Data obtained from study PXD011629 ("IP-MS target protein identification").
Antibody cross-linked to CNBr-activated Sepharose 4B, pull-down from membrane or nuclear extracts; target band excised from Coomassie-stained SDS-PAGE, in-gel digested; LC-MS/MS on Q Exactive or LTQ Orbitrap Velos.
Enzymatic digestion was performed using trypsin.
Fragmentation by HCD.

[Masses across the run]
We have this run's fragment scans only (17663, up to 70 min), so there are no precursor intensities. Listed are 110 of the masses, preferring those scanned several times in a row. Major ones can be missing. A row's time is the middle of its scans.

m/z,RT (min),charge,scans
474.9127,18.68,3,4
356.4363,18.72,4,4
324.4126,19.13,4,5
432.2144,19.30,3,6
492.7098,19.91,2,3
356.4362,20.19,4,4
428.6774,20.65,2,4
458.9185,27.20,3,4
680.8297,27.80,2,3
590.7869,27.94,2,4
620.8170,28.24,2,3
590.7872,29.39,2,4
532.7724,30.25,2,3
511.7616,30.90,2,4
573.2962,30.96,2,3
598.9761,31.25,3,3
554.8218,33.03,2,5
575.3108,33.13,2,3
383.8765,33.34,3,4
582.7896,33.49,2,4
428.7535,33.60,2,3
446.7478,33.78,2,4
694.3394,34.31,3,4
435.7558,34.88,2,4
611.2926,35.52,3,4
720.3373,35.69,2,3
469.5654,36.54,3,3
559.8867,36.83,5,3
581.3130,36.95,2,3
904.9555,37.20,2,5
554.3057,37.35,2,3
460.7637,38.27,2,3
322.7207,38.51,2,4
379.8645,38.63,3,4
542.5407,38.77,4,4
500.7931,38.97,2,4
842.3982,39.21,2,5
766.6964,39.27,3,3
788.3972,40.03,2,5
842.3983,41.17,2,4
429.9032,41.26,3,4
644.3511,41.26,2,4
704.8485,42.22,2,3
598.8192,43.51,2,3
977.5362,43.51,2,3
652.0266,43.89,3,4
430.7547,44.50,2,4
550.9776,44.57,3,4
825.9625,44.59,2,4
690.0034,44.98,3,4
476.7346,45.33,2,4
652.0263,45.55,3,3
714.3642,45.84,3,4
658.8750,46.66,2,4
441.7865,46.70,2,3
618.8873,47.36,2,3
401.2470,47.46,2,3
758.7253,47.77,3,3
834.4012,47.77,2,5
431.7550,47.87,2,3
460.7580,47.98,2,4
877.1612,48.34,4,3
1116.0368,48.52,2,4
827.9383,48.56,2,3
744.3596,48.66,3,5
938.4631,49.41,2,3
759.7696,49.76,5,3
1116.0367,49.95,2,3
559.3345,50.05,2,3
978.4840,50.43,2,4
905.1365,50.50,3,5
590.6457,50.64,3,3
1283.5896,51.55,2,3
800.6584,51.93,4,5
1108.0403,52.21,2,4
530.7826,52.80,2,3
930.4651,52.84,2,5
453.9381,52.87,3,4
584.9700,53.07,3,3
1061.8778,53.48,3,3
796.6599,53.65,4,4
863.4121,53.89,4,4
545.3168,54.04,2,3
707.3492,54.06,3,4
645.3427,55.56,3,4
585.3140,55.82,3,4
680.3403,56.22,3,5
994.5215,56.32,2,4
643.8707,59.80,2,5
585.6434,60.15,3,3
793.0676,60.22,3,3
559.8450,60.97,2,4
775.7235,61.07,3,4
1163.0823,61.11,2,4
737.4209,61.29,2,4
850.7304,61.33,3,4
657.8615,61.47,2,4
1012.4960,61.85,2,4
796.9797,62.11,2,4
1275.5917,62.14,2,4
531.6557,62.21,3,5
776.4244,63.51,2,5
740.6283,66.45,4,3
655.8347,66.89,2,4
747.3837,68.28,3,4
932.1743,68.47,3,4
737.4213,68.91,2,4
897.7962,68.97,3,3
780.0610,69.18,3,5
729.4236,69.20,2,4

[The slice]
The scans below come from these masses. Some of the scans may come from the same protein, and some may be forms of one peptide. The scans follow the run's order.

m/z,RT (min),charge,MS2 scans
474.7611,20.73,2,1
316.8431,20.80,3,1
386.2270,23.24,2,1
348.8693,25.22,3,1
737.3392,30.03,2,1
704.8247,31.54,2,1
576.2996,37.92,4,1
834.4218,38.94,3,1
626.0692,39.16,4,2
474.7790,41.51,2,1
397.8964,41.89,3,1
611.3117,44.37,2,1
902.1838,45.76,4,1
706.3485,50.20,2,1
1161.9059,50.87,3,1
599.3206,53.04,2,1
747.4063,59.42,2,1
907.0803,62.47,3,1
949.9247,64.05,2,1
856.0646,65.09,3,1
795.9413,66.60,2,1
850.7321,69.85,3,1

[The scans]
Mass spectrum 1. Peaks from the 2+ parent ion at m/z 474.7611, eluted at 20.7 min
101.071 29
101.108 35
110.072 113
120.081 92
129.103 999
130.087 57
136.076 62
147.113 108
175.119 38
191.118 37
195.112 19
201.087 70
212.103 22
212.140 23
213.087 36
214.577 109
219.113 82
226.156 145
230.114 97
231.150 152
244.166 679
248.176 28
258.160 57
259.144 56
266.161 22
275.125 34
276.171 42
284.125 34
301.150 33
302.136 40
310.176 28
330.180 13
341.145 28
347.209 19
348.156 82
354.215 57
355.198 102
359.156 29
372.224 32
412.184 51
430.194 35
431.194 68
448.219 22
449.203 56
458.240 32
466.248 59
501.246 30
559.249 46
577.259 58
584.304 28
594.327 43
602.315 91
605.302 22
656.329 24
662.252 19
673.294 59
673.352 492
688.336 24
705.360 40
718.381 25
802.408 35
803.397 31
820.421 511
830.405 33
Peak identities:
101.071  immonium Q
101.108  a1
120.081  immonium F
129.103  y1-H2O
130.087  y1-NH3
147.113  y1
191.118  internal FA-CO
201.087  internal AE
219.113  internal FA
226.156  y2-H2O
230.114  b4-NH3++
244.166  y2
248.176  a2
258.160  b2-H2O
259.144  b2-NH3
276.171  b2
284.125  internal AET-H2O
302.136  internal AET
330.180  b3-NH3
341.145  internal ETQ-H2O
347.209  b3
348.156  internal FAE
354.215  y3-H2O
355.198  y3-NH3
359.156  internal ETQ
372.224  y3
430.194  internal AETQ
449.203  internal FAET
458.240  b4-H2O
466.248  parent-NH3++
584.304  y5-H2O
602.315  y5
656.329  y6-NH3
673.352  y6
688.336  b6-NH3
705.360  b6
802.408  b7
803.397  y7-NH3
820.421  y7
Peptide call: KFAETQPK (0.99)

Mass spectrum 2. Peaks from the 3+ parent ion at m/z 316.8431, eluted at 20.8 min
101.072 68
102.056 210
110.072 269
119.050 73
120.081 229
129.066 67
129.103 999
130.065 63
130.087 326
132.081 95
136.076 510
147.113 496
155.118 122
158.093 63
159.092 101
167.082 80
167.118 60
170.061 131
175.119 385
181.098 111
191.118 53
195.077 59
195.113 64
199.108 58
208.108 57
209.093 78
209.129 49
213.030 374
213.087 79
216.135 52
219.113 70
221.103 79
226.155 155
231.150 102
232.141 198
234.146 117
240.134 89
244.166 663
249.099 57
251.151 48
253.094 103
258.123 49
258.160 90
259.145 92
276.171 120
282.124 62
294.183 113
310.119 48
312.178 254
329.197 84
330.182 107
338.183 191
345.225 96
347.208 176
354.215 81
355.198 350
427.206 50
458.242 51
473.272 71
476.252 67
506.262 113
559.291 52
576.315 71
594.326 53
The same neutral mass as scan 1, at another charge and at about the same time. The peaks in common include that scan's b2, b3, y1 and y2.
Peak identities:
101.072  immonium Q
102.056  immonium E
120.081  immonium F
129.103  y1-H2O
130.087  y1-NH3
147.113  y1
226.155  y2-H2O
244.166  y2
258.160  b2-H2O
259.145  b2-NH3
276.171  b2
329.197  b3-H2O
330.182  b3-NH3
347.208  b3
354.215  y3-H2O
355.198  y3-NH3
458.242  b4-H2O
473.272  y4
476.252  b4
559.291  b5-H2O
Peptide call: KFAETQPK (0.99)

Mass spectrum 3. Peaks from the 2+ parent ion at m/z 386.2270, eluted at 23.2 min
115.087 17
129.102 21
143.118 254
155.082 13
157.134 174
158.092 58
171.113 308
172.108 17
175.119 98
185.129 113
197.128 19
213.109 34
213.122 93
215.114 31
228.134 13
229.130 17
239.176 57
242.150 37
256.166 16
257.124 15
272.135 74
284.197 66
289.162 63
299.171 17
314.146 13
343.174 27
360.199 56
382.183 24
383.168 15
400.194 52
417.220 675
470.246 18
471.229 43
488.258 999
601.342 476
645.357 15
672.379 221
Peak identities:
143.118  a2
157.134  internal IA-CO
158.092  y1-NH3
171.113  b2
175.119  y1
185.129  internal IA
215.114  y2-NH3
256.166  internal IAA
257.124  internal AAGG
272.135  y3-NH3
284.197  b3
289.162  y3
400.194  y5-NH3
417.220  y5
471.229  y6-NH3
488.258  y6
601.342  y7
Peptide call: GLIAAGGGR (0.80) or GLIAGAGGR (0.15)
The order of two neighbouring residues is in doubt.

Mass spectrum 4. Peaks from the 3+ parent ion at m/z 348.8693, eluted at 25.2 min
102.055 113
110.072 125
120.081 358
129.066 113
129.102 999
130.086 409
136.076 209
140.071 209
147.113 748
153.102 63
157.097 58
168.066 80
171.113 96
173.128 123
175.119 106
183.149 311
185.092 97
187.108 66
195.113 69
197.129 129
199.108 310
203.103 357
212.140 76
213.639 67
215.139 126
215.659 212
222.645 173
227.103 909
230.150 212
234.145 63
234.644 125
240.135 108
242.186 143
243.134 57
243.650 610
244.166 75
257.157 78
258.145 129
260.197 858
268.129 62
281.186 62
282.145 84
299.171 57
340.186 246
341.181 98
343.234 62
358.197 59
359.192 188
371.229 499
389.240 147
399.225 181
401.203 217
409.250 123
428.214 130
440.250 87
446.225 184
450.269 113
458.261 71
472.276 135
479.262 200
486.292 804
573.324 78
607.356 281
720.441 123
Peak identities:
129.102  y1-H2O
130.086  y1-NH3
147.113  y1
244.166  y2
341.181  y3-H2O
359.192  y3
472.276  y4
486.292  b5
573.324  b6
Peptide call: LASTISIDPK (0.90) or TLAAAIDEIK (0.10)
More than one peptide fits the precursor and some of the fragments.

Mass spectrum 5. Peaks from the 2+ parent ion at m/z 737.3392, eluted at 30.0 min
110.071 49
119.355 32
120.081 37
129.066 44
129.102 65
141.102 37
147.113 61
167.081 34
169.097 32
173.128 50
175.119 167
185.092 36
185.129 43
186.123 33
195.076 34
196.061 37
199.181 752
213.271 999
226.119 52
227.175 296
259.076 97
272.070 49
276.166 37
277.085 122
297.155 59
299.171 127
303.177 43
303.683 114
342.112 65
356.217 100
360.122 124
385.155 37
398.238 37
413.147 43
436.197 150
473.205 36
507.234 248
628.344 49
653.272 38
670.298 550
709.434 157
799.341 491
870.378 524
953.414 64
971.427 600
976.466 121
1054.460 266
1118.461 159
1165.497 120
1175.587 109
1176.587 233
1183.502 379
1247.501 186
Peak identities:
175.119  y1
199.181  a2
227.175  b2
259.076  internal EM[Oxidation]-H2O
276.166  y2
277.085  internal EM[Oxidation]
356.217  b3
436.197  y3
507.234  y4
653.272  y5-NH3
670.298  y5
799.341  y6
870.378  y7
953.414  y8-H2O
971.427  y8
1054.460  y9-CH4SO
1118.461  y9
1183.502  y10-CH4SO
1247.501  y10
Peptide call: LIEM[Oxidation]TAEYAC[Carbamidomethyl]TR (0.99)

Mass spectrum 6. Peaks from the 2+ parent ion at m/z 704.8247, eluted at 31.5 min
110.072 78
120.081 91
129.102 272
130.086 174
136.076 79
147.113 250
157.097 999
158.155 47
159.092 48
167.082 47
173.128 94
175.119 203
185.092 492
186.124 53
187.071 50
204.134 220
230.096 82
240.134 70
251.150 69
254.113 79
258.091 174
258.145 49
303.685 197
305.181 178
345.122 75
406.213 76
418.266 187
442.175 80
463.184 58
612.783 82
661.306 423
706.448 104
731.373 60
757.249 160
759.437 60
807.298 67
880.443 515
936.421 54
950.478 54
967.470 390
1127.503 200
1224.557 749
Peak identities:
129.102  y1-H2O
130.086  y1-NH3
136.076  immonium Y
147.113  y1
157.097  a2
167.082  b2-H2O
185.092  b2
186.124  y2-H2O
204.134  y2
230.096  internal PC[Carbamidomethyl]-CO
258.091  internal PC[Carbamidomethyl]
305.181  y3
345.122  internal PC[Carbamidomethyl]S
418.266  y4
442.175  b4
463.184  internal PSYD
612.783  y11++
661.306  y12++
880.443  y8
967.470  y9
1127.503  y10
1224.557  y11
Peptide call: SPPC[Carbamidomethyl]SPSYDLTGK (0.99)

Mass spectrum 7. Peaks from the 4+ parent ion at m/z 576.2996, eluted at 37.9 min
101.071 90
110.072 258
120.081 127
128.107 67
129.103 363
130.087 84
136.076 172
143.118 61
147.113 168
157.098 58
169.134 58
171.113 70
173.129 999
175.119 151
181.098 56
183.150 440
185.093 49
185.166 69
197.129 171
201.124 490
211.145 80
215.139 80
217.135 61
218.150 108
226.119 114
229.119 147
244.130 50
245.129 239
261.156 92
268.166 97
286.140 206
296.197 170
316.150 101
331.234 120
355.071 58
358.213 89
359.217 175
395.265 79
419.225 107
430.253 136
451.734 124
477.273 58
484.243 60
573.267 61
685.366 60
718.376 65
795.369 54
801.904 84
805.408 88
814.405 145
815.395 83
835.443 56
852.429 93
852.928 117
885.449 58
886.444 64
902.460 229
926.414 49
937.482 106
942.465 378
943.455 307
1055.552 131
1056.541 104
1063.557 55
Peak identities:
110.072  immonium H
129.103  y1-H2O
130.087  y1-NH3
147.113  y1
173.129  a2
201.124  b2
244.130  y2-NH3
261.156  y2
286.140  internal DLG
316.150  b3
419.225  y4
451.734  y9++
484.243  internal PSLAD
718.376  y7
801.904  y16++
805.408  y8
852.429  y17++
852.928  y17++ isotope
902.460  y9
937.482  y19++
Peptide call: TVDLGLTGNHGVVHPSLADSANK (0.99)

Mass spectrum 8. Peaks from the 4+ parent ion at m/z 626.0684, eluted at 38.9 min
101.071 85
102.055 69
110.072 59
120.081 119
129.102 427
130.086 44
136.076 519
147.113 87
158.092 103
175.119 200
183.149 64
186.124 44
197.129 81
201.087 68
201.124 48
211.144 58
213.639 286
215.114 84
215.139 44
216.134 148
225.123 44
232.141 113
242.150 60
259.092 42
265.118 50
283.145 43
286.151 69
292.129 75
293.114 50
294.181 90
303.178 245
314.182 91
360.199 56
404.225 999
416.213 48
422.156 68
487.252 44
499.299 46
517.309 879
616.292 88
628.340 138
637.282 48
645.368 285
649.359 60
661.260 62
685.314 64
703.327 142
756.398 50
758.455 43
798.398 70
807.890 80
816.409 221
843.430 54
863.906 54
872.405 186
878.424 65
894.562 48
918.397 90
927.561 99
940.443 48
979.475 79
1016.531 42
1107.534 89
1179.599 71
Peak identities:
101.071  immonium Q
102.055  immonium E
136.076  immonium Y
158.092  y1-NH3
175.119  y1
197.129  internal IT-H2O
201.087  internal AE
201.124  internal SL
215.114  y2-NH3
215.139  internal IT
216.134  b2
232.141  y2
242.150  internal LQ
259.092  internal EE
265.118  internal YE-CO
286.151  y3-NH3
292.129  internal YQ
293.114  internal YE
303.178  y3
314.182  y6-H2O++
404.225  y4
416.213  b4
422.156  internal YEE
487.252  b5
499.299  y5-H2O
517.309  y5
616.292  b6
628.340  y6-NH3
645.368  y6
685.314  b7-H2O
703.327  b7
758.455  y7
798.398  b8-H2O
807.890  b14++
816.409  b8
843.430  y14++
872.405  b15++
979.475  b9
1016.531  y9
1107.534  b10
1179.599  y10
Peptide call: SKAEAESLYQSKYEELQITAGR (0.99)

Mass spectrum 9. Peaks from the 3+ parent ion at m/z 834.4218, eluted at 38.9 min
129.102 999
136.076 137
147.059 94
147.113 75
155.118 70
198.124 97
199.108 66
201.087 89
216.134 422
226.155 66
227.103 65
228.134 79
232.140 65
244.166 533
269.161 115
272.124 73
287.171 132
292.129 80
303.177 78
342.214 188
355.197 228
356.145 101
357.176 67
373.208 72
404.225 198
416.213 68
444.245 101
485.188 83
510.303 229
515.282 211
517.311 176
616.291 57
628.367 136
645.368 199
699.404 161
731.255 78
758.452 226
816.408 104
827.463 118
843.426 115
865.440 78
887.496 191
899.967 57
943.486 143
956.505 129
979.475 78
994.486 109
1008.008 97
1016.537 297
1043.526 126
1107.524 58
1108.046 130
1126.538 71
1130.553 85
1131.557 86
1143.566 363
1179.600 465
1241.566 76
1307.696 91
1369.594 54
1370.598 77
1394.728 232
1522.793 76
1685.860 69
The same neutral mass as scan 8, in a different charge state and at about the same time. Shared peaks include scan 8's y3, y4, y5, y6, y7, y9, y10 and y14++.
Peak identities:
136.076  immonium Y
198.124  b2-H2O
199.108  b2-NH3
201.087  internal AE
216.134  b2
232.140  y2
269.161  b3-H2O
272.124  internal AEA
287.171  b3
292.129  internal YQ
303.177  y3
404.225  y4
416.213  b4
517.311  y5
616.291  b6
645.368  y6
758.452  y7
816.408  b8
843.426  y14++
887.496  y8
899.967  y15++
943.486  y16++
979.475  b9
1008.008  y17++
1016.537  y9
1043.526  y18++
1107.524  b10
1108.046  y19++
1143.566  y20++
1179.600  y10
1307.696  y11
1394.728  y12
1522.793  y13
1685.860  y14
Peptide call: SKAEAESLYQSKYEELQITAGR (0.99)

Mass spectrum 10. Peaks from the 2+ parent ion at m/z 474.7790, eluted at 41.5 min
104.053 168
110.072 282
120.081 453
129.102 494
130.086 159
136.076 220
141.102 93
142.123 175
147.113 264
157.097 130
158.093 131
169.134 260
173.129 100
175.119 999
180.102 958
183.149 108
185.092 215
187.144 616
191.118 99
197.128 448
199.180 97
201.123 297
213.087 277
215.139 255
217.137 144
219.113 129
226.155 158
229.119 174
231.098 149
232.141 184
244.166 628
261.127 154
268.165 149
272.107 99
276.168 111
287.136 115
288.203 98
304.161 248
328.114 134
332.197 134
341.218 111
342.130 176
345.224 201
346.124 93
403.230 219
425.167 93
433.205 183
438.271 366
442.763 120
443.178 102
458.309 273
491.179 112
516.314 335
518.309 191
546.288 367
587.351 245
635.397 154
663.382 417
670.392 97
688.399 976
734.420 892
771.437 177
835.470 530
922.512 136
Peak identities:
120.081  immonium F
158.093  y1-NH3
175.119  y1
187.144  a2
197.128  b2-H2O
215.139  b2
268.165  b3-H2O
287.136  y2-NH3
304.161  y2
332.197  y5++
403.230  y3
516.314  y4
663.382  y5
734.420  y6
835.470  y7
Peptide call: ITAFIVER (0.99)

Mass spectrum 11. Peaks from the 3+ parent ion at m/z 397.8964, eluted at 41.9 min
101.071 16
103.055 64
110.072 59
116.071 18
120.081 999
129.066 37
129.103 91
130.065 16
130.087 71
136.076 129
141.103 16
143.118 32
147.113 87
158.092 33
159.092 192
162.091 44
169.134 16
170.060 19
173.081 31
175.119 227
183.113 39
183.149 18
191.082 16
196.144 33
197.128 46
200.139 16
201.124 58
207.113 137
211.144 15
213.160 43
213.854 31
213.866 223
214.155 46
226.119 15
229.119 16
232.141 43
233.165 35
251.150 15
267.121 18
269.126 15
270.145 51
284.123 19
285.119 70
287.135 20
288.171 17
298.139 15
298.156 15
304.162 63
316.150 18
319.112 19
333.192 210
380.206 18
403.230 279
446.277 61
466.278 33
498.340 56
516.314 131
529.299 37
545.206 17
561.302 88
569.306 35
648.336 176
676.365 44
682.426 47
Against scan 10, the neutral mass is about 243.12 Da heavier. The peaks in common include that scan's y1, y2, y3 and y4.
Peak identities:
120.081  immonium F
158.092  y1-NH3
175.119  y1
201.124  internal VE-CO
213.160  internal IV
226.119  b2-H2O
229.119  internal VE
287.135  y2-NH3
304.162  y2
403.230  y3
516.314  y4
529.299  b5
676.365  b6
Peptide call: DKITAFIVER (0.98)

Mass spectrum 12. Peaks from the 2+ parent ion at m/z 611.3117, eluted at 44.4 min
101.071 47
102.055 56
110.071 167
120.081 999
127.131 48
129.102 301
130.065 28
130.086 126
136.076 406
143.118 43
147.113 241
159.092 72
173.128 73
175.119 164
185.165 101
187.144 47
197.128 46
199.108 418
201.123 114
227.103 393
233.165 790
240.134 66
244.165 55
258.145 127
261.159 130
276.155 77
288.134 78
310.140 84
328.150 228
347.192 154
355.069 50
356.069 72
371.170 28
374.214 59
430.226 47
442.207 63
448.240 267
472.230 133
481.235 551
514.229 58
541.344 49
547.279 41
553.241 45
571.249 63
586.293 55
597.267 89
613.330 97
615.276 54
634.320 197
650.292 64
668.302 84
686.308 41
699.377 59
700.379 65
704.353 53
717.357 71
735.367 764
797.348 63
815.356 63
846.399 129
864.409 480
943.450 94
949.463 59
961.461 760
Peak identities:
102.055  immonium E
120.081  immonium F
129.102  y1-H2O
130.086  y1-NH3
147.113  y1
159.092  immonium W
199.108  internal PE-CO
227.103  internal PE
233.165  a2
258.145  y2-H2O
261.159  b2
276.155  y2
288.134  internal TW
310.140  internal PET-H2O
328.150  internal PET
347.192  y3
430.226  y4-H2O
448.240  y4
472.230  y8-H2O++
481.235  y8++
514.229  internal PETW
615.276  internal PETWT
634.320  y5
717.357  y6-H2O
735.367  y6
846.399  y7-H2O
864.409  y7
943.450  y8-H2O
961.461  y8
Peptide call: LFPETWTAEK (0.99)

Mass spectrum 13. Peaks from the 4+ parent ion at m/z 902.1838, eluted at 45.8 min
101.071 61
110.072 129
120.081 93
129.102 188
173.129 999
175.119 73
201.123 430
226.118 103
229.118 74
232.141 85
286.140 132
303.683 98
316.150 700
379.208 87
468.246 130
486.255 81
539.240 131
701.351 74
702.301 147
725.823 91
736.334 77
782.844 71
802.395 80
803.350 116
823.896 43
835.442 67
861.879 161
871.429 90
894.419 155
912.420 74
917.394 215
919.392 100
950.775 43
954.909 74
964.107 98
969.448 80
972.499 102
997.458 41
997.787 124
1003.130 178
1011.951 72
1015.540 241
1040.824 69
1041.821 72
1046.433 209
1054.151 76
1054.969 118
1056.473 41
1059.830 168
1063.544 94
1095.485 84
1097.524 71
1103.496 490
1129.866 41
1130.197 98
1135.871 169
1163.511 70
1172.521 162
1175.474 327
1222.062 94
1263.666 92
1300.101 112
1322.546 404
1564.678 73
Compared with scan 7, the neutral mass is about 1303.54 Da heavier. Shared peaks include that scan's b2 and b3. Moved by the same mass, divided by the ion's charge: that scan's y2 to 1564.678 (y12 here), y9++ to 1103.496 (y19++ here).
Peak identities:
110.072  immonium H
120.081  immonium F
173.129  a2
175.119  y1
201.123  b2
229.118  internal DL
232.141  y2
286.140  internal DLG
316.150  b3
379.208  y3
468.246  b5-H2O
486.255  b5
539.240  y4
702.301  y5
725.823  y11++
782.844  y12++
803.350  y6
861.879  y14++
912.420  y24+++
917.394  y7
919.392  y15++
954.909  y16++
969.448  y26+++
1003.130  y27+++
1040.824  y28+++
1046.433  y8
1054.969  y18++
1059.830  y29+++
1097.524  y30+++
1103.496  y19++
1135.871  y31+++
1163.511  y20-NH3++
1175.474  y9
1263.666  b13
1322.546  y10
1564.678  y12
Peptide call: TVDLGLTGNHGVVHPSLADSANKFEENTYC[Carbamidomethyl]FGR (0.99)

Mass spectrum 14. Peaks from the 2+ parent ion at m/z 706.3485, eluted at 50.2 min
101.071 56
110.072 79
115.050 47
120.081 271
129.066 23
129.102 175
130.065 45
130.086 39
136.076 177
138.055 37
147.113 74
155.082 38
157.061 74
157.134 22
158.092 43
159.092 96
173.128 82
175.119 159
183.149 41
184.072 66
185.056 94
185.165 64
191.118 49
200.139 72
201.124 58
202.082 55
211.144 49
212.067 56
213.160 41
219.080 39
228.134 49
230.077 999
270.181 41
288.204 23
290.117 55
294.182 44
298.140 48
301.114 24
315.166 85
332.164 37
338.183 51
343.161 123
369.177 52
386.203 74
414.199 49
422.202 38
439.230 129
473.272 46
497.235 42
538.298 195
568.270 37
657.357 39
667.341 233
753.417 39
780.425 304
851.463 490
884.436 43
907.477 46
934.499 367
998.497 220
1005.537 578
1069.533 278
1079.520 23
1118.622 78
Peak identities:
136.076  immonium Y
158.092  y1-NH3
175.119  y1
202.082  a2
212.067  b2-H2O
230.077  b2
315.166  a3
338.183  y2
343.161  b3
780.425  b7-H2O
1005.537  y8-CH4SO
1069.533  y8
1118.622  y9-CH4SO
Peptide call: NDIVDLKEM[Oxidation]YR (0.90)

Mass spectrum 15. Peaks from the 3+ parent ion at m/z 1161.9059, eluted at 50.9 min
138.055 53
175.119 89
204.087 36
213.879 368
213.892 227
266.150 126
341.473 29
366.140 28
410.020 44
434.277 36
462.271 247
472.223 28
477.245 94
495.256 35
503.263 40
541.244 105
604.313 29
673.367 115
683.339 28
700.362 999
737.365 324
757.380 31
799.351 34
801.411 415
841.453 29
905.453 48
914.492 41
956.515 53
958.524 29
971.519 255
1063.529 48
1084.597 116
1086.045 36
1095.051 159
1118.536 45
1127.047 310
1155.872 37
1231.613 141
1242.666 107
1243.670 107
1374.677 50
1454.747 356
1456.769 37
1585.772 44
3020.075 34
Peak identities:
175.119  y1
266.150  internal PPA
462.271  internal PPAPV
477.245  b6-CH4SO
495.256  internal PAGTPA
541.244  b6
673.367  b8-CH4SO
683.339  y6-NH3
700.362  y6
737.365  b8
801.411  y7
841.453  b10-CH4SO
905.453  b10
914.492  y8
971.519  y9
1063.529  b12
1084.597  y10
1095.051  y22-CH4SO++
1118.536  y22-NH3++
1127.047  y22++
1231.613  b14
1242.666  y12
1243.670  y12 isotope
1454.747  y14
Peptide call: GAM[Oxidation]PPAPVPAGTPAPPGPATM[Oxidation]MPDGTLGLTPPTTER (0.80) or GAM[Oxidation]PPAPVPAGTPAPPGPATMM[Oxidation]PDGTLGLTPPTTER (0.10)
The peaks do not settle the modification site.

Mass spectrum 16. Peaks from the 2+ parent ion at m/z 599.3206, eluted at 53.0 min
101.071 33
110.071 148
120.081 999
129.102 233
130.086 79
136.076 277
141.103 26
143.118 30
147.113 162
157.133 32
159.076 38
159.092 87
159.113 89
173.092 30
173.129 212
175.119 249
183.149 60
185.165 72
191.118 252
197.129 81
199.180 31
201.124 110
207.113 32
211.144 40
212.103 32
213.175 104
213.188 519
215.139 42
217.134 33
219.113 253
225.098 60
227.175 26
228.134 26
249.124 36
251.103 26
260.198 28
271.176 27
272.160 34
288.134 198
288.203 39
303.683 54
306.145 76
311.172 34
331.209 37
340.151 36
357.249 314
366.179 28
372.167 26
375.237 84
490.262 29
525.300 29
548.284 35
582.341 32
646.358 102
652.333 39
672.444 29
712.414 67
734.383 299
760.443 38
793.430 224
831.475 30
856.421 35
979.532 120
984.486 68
Peak identities:
120.081  immonium F
129.102  y1-H2O
130.086  y1-NH3
147.113  y1
159.076  internal AS
183.149  internal PL-CO
191.118  a2
211.144  internal PL
219.113  b2
260.198  y2
288.134  b3-H2O
306.145  b3
357.249  y3
490.262  y9++
646.358  y6
793.430  y7
979.532  y9
Peptide call: FASVFGTMPLK (0.99)

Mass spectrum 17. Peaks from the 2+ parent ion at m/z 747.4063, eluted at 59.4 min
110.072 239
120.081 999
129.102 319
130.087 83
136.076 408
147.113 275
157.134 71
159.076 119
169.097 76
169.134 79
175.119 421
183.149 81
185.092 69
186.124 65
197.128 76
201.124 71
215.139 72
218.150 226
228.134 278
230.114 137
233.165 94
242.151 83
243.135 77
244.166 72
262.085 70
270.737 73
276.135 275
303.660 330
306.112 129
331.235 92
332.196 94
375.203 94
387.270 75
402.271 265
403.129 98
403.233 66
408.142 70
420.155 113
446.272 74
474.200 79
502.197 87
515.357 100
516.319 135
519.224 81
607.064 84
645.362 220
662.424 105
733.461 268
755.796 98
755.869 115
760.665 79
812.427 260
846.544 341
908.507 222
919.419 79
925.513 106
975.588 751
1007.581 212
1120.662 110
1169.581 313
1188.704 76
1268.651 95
Peak identities:
120.081  immonium F
129.102  y1-H2O
130.087  y1-NH3
147.113  y1
159.076  b2
201.124  y2-NH3
215.139  internal EL-CO
218.150  y2
243.135  internal EL
262.085  internal M[Oxidation]N
306.112  b3
331.235  y3
332.196  internal LAF
402.271  y4
403.129  b4-NH3
403.233  internal AFLA
420.155  b4
502.197  b5-NH3
515.357  y5
519.224  b5
662.424  y6
733.461  y7
846.544  y8
975.588  y9
1188.704  y11
Peptide call: TGM[Oxidation]NVELAFLAIAK (0.99)

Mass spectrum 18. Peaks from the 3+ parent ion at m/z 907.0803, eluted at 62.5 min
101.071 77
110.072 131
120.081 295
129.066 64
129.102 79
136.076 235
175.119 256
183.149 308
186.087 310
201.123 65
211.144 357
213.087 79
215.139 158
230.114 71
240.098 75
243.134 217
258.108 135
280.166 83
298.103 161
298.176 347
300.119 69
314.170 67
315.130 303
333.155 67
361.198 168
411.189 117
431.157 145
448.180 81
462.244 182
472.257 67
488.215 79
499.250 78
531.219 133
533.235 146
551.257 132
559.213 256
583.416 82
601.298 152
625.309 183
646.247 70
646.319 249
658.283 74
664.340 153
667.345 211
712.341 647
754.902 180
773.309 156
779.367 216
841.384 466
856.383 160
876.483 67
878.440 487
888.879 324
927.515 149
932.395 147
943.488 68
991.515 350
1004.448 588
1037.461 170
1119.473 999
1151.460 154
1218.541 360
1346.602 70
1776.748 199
Peak identities:
101.071  immonium Q
120.081  immonium F
136.076  immonium Y
175.119  y1
183.149  internal PL-CO
186.087  b2
201.123  internal LS
211.144  internal PL
213.087  internal PD
215.139  internal EL-CO
230.114  internal QE-CO
240.098  internal QE-H2O
243.134  internal EL
258.108  internal QE
280.166  internal PLS-H2O
298.103  b3-NH3
298.176  internal PLS
300.119  internal SPD
314.170  internal ELA
315.130  b3
361.198  y2
411.189  b4-NH3
431.157  internal PDW[Dioxidation]
462.244  y3
499.250  b5
559.213  internal PDW[Dioxidation]Q
625.309  y4
646.319  b6
658.283  internal PDW[Dioxidation]QV
712.341  y5
773.309  internal PDW[Dioxidation]QVD
841.384  y6
888.879  y13++
932.395  y14++
943.488  b9
1004.448  y7
1037.461  y16++
1119.473  y8
1218.541  y9
1346.602  y10
1776.748  y13
Peptide call: GQELAFPLSPDW[Dioxidation]QVDYESYTWR (0.85)

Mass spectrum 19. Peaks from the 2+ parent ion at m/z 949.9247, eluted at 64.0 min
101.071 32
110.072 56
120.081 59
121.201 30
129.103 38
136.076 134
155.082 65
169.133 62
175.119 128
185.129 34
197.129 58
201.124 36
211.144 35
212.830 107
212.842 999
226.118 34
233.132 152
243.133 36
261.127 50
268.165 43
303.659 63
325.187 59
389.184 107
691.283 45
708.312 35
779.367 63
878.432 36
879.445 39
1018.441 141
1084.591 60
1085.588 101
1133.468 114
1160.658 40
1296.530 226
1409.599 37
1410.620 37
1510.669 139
Peak identities:
101.071  immonium Q
120.081  immonium F
136.076  immonium Y
175.119  y1
197.129  b2-CH4SO
233.132  a2
261.127  b2
325.187  b3-CH4SO
389.184  b3
691.283  y4-NH3
708.312  y4
1018.441  y6
1133.468  y7
1296.530  y8
1409.599  b10
1510.669  y10
Peptide call: M[Oxidation]LQTLYDYFW[Dioxidation]WER (0.45) or M[Oxidation]LQTLYDYFWW[Dioxidation]ER (0.45)
The peaks do not settle the modification site.

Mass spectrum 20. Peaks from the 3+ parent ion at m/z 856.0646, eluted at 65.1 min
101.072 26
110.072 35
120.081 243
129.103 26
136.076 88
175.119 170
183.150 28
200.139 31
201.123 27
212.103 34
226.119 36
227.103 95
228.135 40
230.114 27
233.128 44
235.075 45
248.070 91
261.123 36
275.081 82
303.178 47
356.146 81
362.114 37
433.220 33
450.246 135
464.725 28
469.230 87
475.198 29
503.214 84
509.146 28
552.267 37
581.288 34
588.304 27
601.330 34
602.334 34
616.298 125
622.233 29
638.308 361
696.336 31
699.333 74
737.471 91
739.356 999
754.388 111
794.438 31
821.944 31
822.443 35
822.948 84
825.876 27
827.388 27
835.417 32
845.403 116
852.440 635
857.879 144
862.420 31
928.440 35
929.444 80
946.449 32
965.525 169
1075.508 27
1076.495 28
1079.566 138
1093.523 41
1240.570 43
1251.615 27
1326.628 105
Peak identities:
101.072  immonium Q
120.081  immonium F
175.119  y1
200.139  internal NL-CO
212.103  internal TQ-H2O
227.103  internal PE
228.135  internal NL
230.114  internal TQ
235.075  internal M[Oxidation]S
248.070  internal SC[Carbamidomethyl]
275.081  internal C[Carbamidomethyl]N
303.178  y2
356.146  internal PEE
362.114  internal SC[Carbamidomethyl]N
433.220  y3-NH3
450.246  y3
469.230  internal PEEL
475.198  internal SC[Carbamidomethyl]NL
503.214  b4
509.146  internal M[Oxidation]SC[Carbamidomethyl]N
581.288  y4
588.304  a5
616.298  b5
638.308  y5
699.333  b6-H2O
739.356  y6
827.388  b7-H2O
835.417  y7-NH3
845.403  b7
852.440  y7
928.440  b8-H2O
946.449  b8
965.525  y8
1075.508  b9-H2O
1076.495  b9-NH3
1079.566  y9
1093.523  b9
1326.628  y11
Peptide call: FPEELTQTFM[Oxidation]SC[Carbamidomethyl]NLITGMFQR (0.99)

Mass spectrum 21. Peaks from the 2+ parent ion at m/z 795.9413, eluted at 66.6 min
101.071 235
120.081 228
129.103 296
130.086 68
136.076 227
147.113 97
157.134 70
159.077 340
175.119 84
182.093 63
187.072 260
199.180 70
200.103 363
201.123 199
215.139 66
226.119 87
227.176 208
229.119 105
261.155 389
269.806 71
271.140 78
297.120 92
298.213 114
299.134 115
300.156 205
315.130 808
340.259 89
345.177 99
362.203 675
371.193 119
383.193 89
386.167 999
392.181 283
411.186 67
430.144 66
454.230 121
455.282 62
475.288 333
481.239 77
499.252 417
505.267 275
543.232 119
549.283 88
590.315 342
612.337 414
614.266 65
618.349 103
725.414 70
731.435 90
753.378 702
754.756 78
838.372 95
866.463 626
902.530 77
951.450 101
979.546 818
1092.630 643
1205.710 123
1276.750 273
Peak identities:
101.071  immonium Q
129.103  y1-H2O
130.086  y1-NH3
136.076  immonium Y
147.113  y1
159.077  a2
187.072  b2
199.180  internal LL-CO
200.103  internal AQ
201.123  internal DI-CO
215.139  internal IT
227.176  internal LL
229.119  internal DI
261.155  y2
271.140  internal AQA
297.120  b3-H2O
298.213  internal ALL
315.130  b3
340.259  internal LLL
345.177  y3-NH3
362.203  y3
386.167  b4
392.181  internal LYD
475.288  y4
481.239  b5-H2O
499.252  b5
505.267  internal LLYD
590.315  y5
612.337  b6
725.414  b7
753.378  y6
866.463  y7
979.546  y8
1092.630  y9
1205.710  y10
1276.750  y11
Peptide call: DAQALLLLYDITNK (0.99)

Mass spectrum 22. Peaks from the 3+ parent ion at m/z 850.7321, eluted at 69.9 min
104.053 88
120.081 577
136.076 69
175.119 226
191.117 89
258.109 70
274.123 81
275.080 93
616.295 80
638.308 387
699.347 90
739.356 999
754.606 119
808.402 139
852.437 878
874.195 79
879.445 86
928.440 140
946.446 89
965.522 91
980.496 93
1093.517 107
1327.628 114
Against scan 20, the neutral mass is about 16.00 Da lighter. Shared peaks include scan 20's b5, b8, b9, y1, y5, y6, y7 and y8.
Peak identities:
104.053  immonium M
120.081  immonium F
175.119  y1
275.080  internal C[Carbamidomethyl]N
616.295  b5
638.308  y5
739.356  y6
852.437  y7
928.440  b8-H2O
946.446  b8
965.522  y8
1093.517  b9
Peptide call: FPEELTQTFMSC[Carbamidomethyl]NLITGMFQR (0.90)

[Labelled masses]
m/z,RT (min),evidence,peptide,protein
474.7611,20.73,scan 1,KFAETQPK,EEF1G
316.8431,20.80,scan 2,KFAETQPK,EEF1G
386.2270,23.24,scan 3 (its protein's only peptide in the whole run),GLIAAGGGR (uncertain),"BRCA1-associated RING domain protein 1 (B4FYI5), if the peptide is right (rests on one peptide)"
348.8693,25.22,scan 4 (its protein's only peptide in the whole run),LASTISIDPK,DST (rests on one peptide)
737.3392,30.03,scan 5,LIEM[Oxidation]TAEYAC[Carbamidomethyl]TR,ACAD9
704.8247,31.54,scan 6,SPPC[Carbamidomethyl]SPSYDLTGK,RAB37
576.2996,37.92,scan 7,TVDLGLTGNHGVVHPSLADSANK,ACAD9
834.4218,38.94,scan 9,SKAEAESLYQSKYEELQITAGR,"KRT1 of Homo sapiens (or a close relative), a contaminant"
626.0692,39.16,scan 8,SKAEAESLYQSKYEELQITAGR,"KRT1 of Homo sapiens (or a close relative), a contaminant"
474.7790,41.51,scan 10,ITAFIVER,ACAD9
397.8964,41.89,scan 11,DKITAFIVER,ACAD9
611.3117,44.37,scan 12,LFPETWTAEK,NDUFAF4
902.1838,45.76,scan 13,TVDLGLTGNHGVVHPSLADSANKFEENTYC[Carbamidomethyl]FGR,ACAD9
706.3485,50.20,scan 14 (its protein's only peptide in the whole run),NDIVDLKEM[Oxidation]YR,Golgin candidate 5 (A0A1D6MC95) (rests on one peptide)
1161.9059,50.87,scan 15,GAM[Oxidation]PPAPVPAGTPAPPGPATM[Oxidation]MPDGTLGLTPPTTER (site uncertain),NONO
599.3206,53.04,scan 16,FASVFGTMPLK,EXT2
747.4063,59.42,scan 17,TGM[Oxidation]NVELAFLAIAK,RAB37
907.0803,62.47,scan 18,GQELAFPLSPDW[Dioxidation]QVDYESYTWR,EEF1G
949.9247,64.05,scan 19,M[Oxidation]LQTLYDYFW[Dioxidation]WER (site uncertain),CERS2
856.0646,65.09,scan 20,FPEELTQTFM[Oxidation]SC[Carbamidomethyl]NLITGMFQR,EEF1G
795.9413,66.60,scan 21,DAQALLLLYDITNK,RAB37
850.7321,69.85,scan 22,FPEELTQTFMSC[Carbamidomethyl]NLITGMFQR,EEF1G

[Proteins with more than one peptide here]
- Scans 1, 2, 18, 20 and 22: 3 peptides of Elongation factor 1-gamma (EEF1G, P26641, Homo sapiens). These scans cover residues 220-227, 328-348 and 379-400 of its 437 residues.
- Scans 5, 7, 10, 11 and 13: 5 peptides of Complex I assembly factor ACAD9, mitochondrial (ACAD9, Q9H845, Homo sapiens). These scans cover residues 240-249, 318-329 and 478-510 of its 621 residues.
- Scans 6, 17 and 21: 3 peptides of Ras-related protein Rab-37 (RAB37, Q96AX2, Homo sapiens). These scans cover residues 19-31, 102-115 and 176-189 of its 223 residues.